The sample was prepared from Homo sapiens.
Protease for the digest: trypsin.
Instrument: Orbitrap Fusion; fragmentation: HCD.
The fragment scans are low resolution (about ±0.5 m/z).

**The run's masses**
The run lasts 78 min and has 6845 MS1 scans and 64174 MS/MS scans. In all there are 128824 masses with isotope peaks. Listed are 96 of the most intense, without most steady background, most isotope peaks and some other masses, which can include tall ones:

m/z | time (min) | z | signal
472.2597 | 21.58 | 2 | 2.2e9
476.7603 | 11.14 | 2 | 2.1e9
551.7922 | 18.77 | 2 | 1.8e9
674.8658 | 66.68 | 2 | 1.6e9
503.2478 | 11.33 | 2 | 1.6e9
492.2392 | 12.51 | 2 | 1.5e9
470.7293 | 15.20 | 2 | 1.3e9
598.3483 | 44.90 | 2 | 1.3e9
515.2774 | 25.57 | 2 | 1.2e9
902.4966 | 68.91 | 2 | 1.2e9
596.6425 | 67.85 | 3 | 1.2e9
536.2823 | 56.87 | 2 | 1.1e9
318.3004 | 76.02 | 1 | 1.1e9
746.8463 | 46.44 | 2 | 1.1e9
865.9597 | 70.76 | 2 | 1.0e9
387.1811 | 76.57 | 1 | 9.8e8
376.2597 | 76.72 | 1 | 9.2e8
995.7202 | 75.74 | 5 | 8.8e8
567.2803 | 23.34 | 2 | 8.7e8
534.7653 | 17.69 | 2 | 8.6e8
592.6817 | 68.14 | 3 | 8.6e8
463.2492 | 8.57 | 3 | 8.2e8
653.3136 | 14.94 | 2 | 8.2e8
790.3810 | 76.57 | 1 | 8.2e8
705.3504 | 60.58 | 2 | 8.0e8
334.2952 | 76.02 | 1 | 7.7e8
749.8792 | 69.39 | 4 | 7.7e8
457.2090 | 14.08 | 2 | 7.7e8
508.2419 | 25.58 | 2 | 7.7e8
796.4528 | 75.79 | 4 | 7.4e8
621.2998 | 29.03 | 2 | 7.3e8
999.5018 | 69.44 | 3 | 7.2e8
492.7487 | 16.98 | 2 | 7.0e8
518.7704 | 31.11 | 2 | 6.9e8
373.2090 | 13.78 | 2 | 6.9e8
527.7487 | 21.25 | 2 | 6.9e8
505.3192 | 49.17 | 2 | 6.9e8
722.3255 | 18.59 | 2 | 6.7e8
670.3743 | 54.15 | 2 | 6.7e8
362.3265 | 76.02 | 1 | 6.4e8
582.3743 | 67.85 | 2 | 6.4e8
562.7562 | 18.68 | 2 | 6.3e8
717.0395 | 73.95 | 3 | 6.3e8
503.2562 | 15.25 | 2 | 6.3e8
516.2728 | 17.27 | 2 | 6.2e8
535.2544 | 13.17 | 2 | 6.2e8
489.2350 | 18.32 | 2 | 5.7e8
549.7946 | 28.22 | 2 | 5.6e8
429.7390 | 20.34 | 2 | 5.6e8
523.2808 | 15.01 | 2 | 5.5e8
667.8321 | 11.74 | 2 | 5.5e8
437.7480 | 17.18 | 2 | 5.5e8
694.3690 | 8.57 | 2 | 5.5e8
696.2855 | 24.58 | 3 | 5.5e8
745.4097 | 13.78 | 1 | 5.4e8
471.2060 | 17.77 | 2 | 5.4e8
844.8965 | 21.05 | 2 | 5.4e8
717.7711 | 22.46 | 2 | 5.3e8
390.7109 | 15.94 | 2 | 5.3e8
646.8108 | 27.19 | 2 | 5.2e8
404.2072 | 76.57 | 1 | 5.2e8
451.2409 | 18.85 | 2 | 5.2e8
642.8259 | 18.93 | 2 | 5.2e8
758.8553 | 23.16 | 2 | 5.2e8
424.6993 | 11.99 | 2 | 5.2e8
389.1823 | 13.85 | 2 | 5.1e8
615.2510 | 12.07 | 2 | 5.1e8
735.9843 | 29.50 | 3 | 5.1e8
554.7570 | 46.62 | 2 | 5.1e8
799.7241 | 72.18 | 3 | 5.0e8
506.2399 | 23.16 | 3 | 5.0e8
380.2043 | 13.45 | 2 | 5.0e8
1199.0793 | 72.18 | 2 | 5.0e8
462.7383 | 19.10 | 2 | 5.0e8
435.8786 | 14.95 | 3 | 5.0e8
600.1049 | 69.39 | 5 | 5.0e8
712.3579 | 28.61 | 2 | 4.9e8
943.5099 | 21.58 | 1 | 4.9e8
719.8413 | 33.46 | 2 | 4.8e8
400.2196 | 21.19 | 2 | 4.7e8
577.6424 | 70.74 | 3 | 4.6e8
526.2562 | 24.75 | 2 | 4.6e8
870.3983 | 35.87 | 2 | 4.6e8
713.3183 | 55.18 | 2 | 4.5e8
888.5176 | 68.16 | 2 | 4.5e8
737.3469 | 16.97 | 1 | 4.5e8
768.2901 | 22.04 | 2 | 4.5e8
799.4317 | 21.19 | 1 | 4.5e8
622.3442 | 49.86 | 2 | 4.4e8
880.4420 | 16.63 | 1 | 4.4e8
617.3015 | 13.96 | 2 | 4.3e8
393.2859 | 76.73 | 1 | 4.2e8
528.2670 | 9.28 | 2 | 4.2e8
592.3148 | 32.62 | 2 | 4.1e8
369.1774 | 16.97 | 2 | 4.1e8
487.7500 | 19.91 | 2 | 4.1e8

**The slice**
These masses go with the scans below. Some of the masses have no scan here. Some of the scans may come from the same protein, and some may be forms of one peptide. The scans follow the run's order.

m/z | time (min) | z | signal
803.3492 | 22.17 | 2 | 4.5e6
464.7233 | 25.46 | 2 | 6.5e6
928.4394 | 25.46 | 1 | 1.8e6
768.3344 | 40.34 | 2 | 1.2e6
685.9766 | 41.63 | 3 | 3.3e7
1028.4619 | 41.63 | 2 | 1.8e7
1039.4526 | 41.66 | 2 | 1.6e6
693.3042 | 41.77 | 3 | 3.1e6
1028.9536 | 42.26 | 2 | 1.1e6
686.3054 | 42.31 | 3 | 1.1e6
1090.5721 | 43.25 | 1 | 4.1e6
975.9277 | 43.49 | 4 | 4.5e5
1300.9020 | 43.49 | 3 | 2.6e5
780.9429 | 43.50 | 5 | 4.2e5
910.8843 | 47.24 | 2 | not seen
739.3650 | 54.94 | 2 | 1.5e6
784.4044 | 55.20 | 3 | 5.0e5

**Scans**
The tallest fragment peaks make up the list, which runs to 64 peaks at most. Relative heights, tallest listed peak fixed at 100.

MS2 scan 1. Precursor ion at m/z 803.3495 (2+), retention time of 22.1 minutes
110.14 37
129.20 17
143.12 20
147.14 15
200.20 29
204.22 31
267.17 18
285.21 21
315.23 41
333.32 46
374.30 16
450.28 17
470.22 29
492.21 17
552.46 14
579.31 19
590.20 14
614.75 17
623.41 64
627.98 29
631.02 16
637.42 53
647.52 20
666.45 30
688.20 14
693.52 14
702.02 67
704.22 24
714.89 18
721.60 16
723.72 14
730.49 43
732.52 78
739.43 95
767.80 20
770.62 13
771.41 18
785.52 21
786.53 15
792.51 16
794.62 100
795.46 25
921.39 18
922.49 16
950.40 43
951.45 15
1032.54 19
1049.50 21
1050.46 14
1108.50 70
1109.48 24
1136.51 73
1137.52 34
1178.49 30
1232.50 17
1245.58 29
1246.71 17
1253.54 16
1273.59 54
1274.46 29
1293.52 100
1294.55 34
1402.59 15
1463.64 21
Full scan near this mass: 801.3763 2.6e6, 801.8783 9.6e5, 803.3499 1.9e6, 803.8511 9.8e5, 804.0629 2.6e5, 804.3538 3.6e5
Best match: AAGIDEQENWHEGK with a sodium ion in place of a proton (+21.982 Da); the site is not settled (good)
Annotated peaks: 110.14 [Imm-H], 129.20 [y1-H2O], 143.12 [b2], 147.14 [y1], 200.20 [b3], 204.22 [y2], 285.21 [a4], 315.23 [y3-H2O], 333.32 [y3], 470.22 [y4], 637.42 [b11++], 647.52 [y10++], 702.02 [b12++], 730.49 [b13++], 732.52 [y12++], 767.80 [y13++], 794.62 [p-H2O++], 921.39 [y7], 950.40 [b9], 951.45 [b9 13C], 1032.54 [y8-NH3], 1049.50 [y8], 1050.46 [y8 13C], 1136.51 [b10], 1137.52 [b10 13C], 1178.49 [y9], 1245.58 [a11], 1273.59 [b11], 1274.46 [b11 13C], 1293.52 [y10], 1294.55 [y10 13C], 1402.59 [b12], 1463.64 [y12]

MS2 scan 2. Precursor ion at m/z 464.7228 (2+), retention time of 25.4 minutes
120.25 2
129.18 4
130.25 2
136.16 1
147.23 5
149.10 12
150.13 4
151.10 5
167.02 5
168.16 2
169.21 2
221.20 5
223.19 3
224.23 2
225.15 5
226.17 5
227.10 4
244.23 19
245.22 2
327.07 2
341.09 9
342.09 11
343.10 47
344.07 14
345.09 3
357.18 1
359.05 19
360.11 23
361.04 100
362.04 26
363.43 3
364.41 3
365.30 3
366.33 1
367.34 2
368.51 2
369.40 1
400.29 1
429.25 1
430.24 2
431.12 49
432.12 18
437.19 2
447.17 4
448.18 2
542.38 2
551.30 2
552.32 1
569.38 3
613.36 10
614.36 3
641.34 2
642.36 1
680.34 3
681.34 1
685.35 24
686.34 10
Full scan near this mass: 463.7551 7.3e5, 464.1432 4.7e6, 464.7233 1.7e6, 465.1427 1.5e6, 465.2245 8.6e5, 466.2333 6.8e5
Best match: TFEGIDPK plus a sodium ion in place of a proton (+21.982 Da), site not determined (good)
Annotated peaks: 129.18 [y1-H2O], 147.23 [y1], 221.20 [a2], 244.23 [y2], 341.09 [y6++ or y3-H2O], 342.09 [y3-NH3], 359.05 [y3], 680.34 [y6], 681.34 [y6 13C], 685.35 [b6], 686.34 [b6 13C]

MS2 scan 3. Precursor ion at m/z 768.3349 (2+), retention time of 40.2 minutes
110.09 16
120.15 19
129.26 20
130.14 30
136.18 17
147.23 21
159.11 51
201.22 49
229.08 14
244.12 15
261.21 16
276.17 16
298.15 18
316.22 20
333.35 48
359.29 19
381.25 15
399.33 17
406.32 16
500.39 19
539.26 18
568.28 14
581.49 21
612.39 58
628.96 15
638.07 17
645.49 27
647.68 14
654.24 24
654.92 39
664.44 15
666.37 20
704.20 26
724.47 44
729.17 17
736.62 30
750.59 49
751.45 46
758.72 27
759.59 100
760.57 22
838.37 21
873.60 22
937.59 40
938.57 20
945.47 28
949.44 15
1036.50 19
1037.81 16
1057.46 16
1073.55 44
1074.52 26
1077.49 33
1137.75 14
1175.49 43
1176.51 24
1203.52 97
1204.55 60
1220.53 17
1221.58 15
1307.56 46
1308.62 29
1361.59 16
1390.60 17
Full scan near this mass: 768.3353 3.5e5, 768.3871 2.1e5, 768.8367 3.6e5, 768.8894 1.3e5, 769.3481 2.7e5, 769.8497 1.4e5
Best match: EVSFQSTGESEWK with a sodium ion in place of a proton (+21.982 Da) (unlocalised) (good)
Annotated peaks: 120.15 [Imm-F], 129.26 [y1-H2O], 130.14 [y1-NH3], 147.23 [y1], 159.11 [Imm-W], 201.22 [a2], 229.08 [b2], 298.15 [b3-H2O], 316.22 [b3], 333.35 [y2], 645.49 [y11-H2O++], 759.59 [p-H2O++], 945.47 [y8], 1057.46 [b10-NH3], 1073.55 [y9], 1074.52 [b10], 1203.52 [b11], 1204.55 [b11 13C], 1220.53 [y10], 1221.58 [y10 13C], 1307.56 [y11], 1308.62 [y11 13C], 1361.59 [a12]

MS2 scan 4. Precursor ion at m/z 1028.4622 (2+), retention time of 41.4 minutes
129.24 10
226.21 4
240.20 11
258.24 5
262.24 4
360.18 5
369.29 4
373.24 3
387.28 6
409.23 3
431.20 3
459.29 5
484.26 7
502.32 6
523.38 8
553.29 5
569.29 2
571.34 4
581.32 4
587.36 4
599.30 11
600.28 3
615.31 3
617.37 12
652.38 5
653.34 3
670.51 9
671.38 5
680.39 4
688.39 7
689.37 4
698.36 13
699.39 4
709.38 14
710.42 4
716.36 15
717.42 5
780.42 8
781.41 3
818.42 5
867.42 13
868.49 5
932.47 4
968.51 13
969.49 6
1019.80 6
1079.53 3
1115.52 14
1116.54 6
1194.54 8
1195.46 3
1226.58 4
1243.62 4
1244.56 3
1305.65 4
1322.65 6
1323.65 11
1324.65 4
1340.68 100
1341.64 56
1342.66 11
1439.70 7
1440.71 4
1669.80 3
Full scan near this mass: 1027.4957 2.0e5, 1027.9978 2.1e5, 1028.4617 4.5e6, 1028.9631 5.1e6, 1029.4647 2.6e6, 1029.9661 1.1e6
Best match: EKEDDVPQFTSAGENFDK (firm)
Annotated peaks: 129.24 [y1-H2O], 240.20 [b2-H2O], 258.24 [b2], 262.24 [y2], 369.29 [b3-H2O], 387.28 [b3], 409.23 [y3], 484.26 [b4-H2O], 502.32 [b4], 523.38 [y4], 599.30 [b5-H2O], 617.37 [b5], 652.38 [y5], 688.39 [a6], 698.36 [b6-H2O], 709.38 [y6], 710.42 [y6 13C], 716.36 [b6], 717.42 [b6 13C], 780.42 [y7], 781.41 [y7 13C], 867.42 [y8], 868.49 [y8 13C], 968.51 [y9], 969.49 [y9 13C], 1115.52 [y10], 1116.54 [y10 13C], 1226.58 [y11-NH3], 1243.62 [y11], 1244.56 [y11 13C], 1322.65 [y12-H2O], 1323.65 [y12-NH3], 1324.65 [y12-NH3 13C], 1340.68 [y12], 1341.64 [y12 13C], 1439.70 [y13], 1440.71 [y13 13C], 1669.80 [y15]

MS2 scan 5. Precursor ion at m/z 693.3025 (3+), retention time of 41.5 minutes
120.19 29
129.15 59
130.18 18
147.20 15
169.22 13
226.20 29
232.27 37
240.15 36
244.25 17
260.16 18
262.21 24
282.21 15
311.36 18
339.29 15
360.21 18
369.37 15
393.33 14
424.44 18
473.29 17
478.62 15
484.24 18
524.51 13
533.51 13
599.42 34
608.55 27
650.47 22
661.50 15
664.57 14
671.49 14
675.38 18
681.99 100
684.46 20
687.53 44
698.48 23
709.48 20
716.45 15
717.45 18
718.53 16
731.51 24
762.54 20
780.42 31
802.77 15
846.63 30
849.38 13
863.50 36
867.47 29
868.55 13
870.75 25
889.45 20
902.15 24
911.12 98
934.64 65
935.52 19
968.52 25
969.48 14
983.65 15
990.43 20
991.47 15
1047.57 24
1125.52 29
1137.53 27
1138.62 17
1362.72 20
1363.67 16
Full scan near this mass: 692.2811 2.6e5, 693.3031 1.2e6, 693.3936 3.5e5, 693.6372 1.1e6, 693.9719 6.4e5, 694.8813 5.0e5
Compared with scan 4, the neutral mass is about 21.98 Da heavier. The peaks in common include that scan's b6 and y2. Shifted by that mass: scan 4's y8 to 889.45, y9 to 990.43, y10 to 1137.53, y12 to 1362.72.
Best match: EKEDDVPQFTSAGENFDK and a sodium ion in place of a proton (+21.982 Da), position not fixed by the fragments (good)
Annotated peaks: 120.19 [Imm-F], 129.15 [y1-H2O], 147.20 [y1], 240.15 [b2-H2O], 244.25 [y2-H2O], 262.21 [y2], 484.24 [b4-H2O], 599.42 [b5-H2O], 650.47 [y17+++], 681.99 [y12++], 687.53 [p-H2O+++], 716.45 [b6], 731.51 [y13++ or y6], 846.63 [y15++], 889.45 [y8], 911.12 [y16++], 990.43 [y9], 991.47 [y9 13C], 1137.53 [y10], 1138.62 [y10 13C], 1362.72 [y12], 1363.67 [y12 13C]

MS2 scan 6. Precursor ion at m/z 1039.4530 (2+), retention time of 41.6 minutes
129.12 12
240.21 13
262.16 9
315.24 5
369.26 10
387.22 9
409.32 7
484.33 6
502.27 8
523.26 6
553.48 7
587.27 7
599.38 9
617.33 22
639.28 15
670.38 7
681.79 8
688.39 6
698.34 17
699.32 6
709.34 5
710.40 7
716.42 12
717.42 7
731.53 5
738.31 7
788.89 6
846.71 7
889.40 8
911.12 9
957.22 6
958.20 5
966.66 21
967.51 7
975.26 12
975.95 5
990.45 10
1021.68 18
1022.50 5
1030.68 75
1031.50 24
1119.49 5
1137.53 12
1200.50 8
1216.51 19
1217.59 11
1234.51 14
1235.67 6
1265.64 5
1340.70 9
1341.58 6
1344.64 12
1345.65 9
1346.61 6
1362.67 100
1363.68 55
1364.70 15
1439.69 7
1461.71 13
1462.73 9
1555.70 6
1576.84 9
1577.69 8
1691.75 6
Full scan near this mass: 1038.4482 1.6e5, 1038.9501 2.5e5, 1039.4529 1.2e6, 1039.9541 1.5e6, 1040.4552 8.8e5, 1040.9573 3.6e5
Same neutral mass as scan 5, in a different charge state and at about the same time. Recurring here: that scan's b6, y2, y8, y9, y10, y12, y12++ and y16++.
Best match: EKEDDVPQFTSAGENFDK with a sodium ion in place of a proton (+21.982 Da); the site is not settled (good)
Annotated peaks: 129.12 [y1-H2O], 240.21 [b2-H2O], 262.16 [y2], 369.26 [b3-H2O], 387.22 [b3], 409.32 [y3], 484.33 [b4-H2O], 502.27 [b4], 523.26 [y4], 599.38 [b5-H2O], 617.33 [b5], 681.79 [y12++], 688.39 [a6], 698.34 [b6-H2O], 716.42 [b6], 717.42 [b6 13C], 788.89 [y14++], 889.40 [y8], 911.12 [y16++], 975.26 [y17++], 990.45 [y9], 1030.68 [p-H2O++], 1119.49 [y10-H2O], 1137.53 [y10], 1265.64 [y11], 1344.64 [y12-H2O], 1362.67 [y12], 1363.68 [y12 13C], 1461.71 [y13], 1462.73 [y13 13C], 1555.70 [b14], 1576.84 [y14], 1577.69 [y14 13C], 1691.75 [y15]

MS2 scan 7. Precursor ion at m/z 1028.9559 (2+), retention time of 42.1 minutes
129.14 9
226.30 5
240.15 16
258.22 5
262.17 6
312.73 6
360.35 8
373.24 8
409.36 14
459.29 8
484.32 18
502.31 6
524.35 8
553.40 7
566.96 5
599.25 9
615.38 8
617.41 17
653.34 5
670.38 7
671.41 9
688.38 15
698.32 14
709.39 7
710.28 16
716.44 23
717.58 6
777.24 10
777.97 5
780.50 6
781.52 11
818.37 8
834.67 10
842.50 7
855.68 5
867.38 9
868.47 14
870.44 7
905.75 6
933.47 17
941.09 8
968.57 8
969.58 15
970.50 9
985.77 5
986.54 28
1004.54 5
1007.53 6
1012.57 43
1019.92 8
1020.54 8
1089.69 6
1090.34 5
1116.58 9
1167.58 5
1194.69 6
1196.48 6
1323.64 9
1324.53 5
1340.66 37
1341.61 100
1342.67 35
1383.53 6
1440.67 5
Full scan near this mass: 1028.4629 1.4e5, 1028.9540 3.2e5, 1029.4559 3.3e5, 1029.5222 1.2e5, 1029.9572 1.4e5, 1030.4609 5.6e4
Relative to scan 4, this peptide measures about 0.99 Da heavier. The peaks in common include scan 4's b2, b4, b5, b6, y2 and y3.
Best match: EKEDDVPQFTSAGEN[Deamidated]FDK (firm)
Annotated peaks: 129.14 [y1-H2O], 240.15 [b2-H2O], 258.22 [b2], 262.17 [y2], 409.36 [y3], 484.32 [b4-H2O], 502.31 [b4], 524.35 [y4], 599.25 [b5-H2O], 617.41 [b5], 653.34 [y5], 671.41 [y12++], 688.38 [a6], 698.32 [b6-H2O], 710.28 [y6], 716.44 [b6], 717.58 [b6 13C], 781.52 [y7], 868.47 [y8], 969.58 [y9], 970.50 [y9 13C], 1019.92 [p-H2O++], 1116.58 [y10], 1323.64 [y12-H2O], 1324.53 [y12-H2O 13C], 1341.61 [y12], 1342.67 [y12 13C], 1440.67 [y13]

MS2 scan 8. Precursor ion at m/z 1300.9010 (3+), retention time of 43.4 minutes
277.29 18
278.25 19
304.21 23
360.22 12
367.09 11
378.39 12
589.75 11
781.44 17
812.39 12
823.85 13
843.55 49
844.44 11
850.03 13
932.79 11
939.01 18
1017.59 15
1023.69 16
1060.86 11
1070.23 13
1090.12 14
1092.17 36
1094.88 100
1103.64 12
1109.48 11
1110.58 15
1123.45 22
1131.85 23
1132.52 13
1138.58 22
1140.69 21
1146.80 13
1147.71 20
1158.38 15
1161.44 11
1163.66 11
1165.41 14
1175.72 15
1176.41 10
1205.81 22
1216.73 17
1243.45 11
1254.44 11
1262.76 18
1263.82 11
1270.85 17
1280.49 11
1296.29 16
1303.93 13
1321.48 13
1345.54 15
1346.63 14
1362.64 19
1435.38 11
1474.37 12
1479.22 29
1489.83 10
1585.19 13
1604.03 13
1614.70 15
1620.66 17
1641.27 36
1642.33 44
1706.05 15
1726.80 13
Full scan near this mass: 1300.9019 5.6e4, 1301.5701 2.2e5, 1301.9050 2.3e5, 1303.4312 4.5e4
Best match: FETLEPEVSHEETEHSYHVEETDSSEPVVEDER (good)
Annotated peaks: 277.29 [b2], 304.21 [y2], 360.22 [b3-H2O], 378.39 [b3], 843.55 [y7], 844.44 [y7 13C], 1094.88 [y28+++], 1146.80 [y10], 1205.81 [b20++], 1345.54 [y12-NH3], 1346.63 [y12-NH3 13C], 1362.64 [y12], 1435.38 [y24++], 1620.66 [y14], 1641.27 [y28++], 1706.05 [y29++]

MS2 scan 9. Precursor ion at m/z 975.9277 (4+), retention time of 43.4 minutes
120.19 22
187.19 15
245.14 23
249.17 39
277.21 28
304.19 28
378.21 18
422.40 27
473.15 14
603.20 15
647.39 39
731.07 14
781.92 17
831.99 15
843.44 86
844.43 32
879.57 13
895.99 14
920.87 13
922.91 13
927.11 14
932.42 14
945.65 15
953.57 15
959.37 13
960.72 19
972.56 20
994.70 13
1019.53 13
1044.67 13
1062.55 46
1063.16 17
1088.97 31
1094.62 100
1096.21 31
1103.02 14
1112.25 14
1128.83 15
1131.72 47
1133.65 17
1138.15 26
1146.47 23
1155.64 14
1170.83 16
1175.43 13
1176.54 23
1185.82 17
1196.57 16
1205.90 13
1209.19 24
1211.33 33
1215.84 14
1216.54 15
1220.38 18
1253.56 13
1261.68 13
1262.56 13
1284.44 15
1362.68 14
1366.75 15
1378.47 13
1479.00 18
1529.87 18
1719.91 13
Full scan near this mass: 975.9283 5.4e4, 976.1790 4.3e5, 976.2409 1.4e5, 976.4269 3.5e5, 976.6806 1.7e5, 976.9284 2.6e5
The same neutral mass as scan 8, at another charge and at about the same time. Shared peaks include that scan's b2, b3, b20++, y2, y7, y10, y12 and y28+++.
Best match: FETLEPEVSHEETEHSYHVEETDSSEPVVEDER (firm)
Annotated peaks: 120.19 [Imm-F], 249.17 [a2], 277.21 [b2], 304.19 [y2], 378.21 [b3], 422.40 [y7++], 647.39 [y5], 843.44 [y7], 844.43 [y7 13C], 932.42 [b16-H2O++], 972.56 [y8], 1062.55 [y27+++], 1094.62 [y28+++], 1146.47 [y10], 1175.43 [y30+++], 1196.57 [b20-H2O++], 1205.90 [b20++], 1209.19 [y31+++], 1261.68 [y11], 1262.56 [y11 13C], 1362.68 [y12], 1366.75 [y23++], 1378.47 [b23++], 1479.00 [y25++], 1529.87 [b26++], 1719.91 [y15]

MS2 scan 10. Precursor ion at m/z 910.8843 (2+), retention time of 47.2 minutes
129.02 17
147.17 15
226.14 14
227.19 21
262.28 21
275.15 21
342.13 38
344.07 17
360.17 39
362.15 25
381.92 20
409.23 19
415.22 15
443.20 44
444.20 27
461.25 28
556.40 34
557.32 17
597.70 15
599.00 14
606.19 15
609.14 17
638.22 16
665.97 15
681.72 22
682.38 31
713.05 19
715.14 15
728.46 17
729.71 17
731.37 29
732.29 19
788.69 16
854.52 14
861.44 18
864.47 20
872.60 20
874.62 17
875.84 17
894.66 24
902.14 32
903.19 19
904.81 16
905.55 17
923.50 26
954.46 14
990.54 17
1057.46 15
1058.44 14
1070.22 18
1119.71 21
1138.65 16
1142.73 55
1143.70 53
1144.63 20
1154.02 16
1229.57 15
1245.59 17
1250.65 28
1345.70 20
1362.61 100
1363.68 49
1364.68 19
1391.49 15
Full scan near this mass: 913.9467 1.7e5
Relative to scan 5, the neutral mass is about 257.13 Da lighter. The peaks in common include that scan's y1, y2, y9 and y12.
Best match: EDDVPQFTSAGENFDK, carrying a sodium ion in place of a proton (+21.982 Da) at an undetermined site (good)
Annotated peaks: 147.17 [y1], 227.19 [b2-H2O], 262.28 [y2], 342.13 [b3-H2O], 360.17 [b3], 409.23 [y3], 556.40 [b5], 731.37 [y6], 902.14 [p-H2O++], 990.54 [y9], 1362.61 [y12], 1363.68 [y12 13C]

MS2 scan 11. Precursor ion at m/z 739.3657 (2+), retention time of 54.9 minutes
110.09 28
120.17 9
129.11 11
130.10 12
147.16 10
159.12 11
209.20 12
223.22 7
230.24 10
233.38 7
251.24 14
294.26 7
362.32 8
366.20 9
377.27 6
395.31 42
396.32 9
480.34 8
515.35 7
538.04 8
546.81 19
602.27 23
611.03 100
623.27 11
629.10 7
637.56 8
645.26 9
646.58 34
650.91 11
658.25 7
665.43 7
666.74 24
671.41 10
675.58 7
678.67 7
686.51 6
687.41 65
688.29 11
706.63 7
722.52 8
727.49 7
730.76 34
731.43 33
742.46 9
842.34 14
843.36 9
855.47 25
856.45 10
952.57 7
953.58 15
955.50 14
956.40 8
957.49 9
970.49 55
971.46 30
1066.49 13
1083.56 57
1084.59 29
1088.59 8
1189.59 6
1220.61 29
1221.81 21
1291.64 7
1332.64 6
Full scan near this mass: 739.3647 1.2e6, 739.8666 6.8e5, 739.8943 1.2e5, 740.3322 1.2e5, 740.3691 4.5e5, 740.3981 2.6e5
Best match: no confident match

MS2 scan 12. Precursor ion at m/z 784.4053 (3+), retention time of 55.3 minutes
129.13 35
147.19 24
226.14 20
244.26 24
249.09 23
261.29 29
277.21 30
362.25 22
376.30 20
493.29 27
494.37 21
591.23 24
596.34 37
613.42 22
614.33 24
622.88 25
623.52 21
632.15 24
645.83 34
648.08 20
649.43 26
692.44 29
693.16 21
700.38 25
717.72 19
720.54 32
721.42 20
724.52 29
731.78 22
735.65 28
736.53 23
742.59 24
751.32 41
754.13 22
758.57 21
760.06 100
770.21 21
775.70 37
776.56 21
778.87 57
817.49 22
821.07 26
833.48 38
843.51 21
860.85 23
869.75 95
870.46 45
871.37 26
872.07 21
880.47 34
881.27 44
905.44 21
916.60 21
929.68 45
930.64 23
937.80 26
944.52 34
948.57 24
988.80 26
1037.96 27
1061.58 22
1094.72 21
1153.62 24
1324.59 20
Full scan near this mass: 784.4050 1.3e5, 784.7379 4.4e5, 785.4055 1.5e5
Best match: EFVTHPK[Carbamidomethyl]WAHLDIAGVMTNK (fair); EFVTHPKWAH[Carbamidomethyl]LDIAGVMTNK (speculative)
The doubt is over which residue is modified.
Annotated peaks, assuming the first: 129.13 [y1-H2O], 147.19 [y1], 261.29 [y2], 277.21 [b2], 362.25 [y3], 376.30 [b3], 493.29 [y4], 596.34 [b5-H2O], 614.33 [b5], 645.83 [b10++], 649.43 [y6], 720.54 [y7], 721.42 [y7 13C], 760.06 [b12++], 821.07 [y14++], 833.48 [y8], 869.75 [y15++], 880.47 [b15++], 948.57 [y9], 988.80 [y17++], 1061.58 [y10], 1153.62 [b9]

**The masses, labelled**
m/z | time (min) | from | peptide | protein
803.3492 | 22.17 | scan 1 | AAGIDEQENWHEGK with a sodium ion in place of a proton (+21.982 Da); the site is not settled | LAP3
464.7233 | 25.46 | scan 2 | TFEGIDPK + a sodium ion in place of a proton (+21.982 Da) (site open) | GDI2
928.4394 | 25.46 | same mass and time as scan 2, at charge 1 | TFEGIDPK and a sodium ion in place of a proton (+21.982 Da), position not fixed by the fragments | GDI2
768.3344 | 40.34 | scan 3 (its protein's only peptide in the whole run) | EVSFQSTGESEWK + a sodium ion in place of a proton (+21.982 Da) (site open) | C1QBP (rests on one peptide)
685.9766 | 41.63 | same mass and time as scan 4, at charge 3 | EKEDDVPQFTSAGENFDK | LAP3
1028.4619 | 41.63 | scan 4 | EKEDDVPQFTSAGENFDK | LAP3
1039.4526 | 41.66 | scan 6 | EKEDDVPQFTSAGENFDK with a sodium ion in place of a proton (+21.982 Da) (unlocalised) | LAP3
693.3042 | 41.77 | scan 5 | EKEDDVPQFTSAGENFDK with a sodium ion in place of a proton (+21.982 Da) (unlocalised) | LAP3
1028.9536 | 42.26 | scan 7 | EKEDDVPQFTSAGEN[Deamidated]FDK | LAP3
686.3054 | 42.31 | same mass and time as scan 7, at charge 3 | EKEDDVPQFTSAGEN[Deamidated]FDK | LAP3
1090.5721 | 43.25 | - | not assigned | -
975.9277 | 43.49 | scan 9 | FETLEPEVSHEETEHSYHVEETDSSEPVVEDER | a variant or close relative of ASPH
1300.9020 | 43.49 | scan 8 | FETLEPEVSHEETEHSYHVEETDSSEPVVEDER | a variant or close relative of ASPH
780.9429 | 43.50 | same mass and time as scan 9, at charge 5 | FETLEPEVSHEETEHSYHVEETDSSEPVVEDER | a variant or close relative of ASPH
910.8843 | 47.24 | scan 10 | EDDVPQFTSAGENFDK with a sodium ion in place of a proton (+21.982 Da) (unlocalised) | LAP3
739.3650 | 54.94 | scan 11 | not assigned | -
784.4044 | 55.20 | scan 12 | EFVTHPK[Carbamidomethyl]WAHLDIAGVMTNK (uncertain) | LAP3, if the peptide is right

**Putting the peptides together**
- Scans 1, 4, 5, 6, 7 and 10: 3 peptides of Cytosol aminopeptidase (LAP3, P28838). These scans cover residues 44-61 and 105-118 of its 519 residues. Scan 12 may belong here too.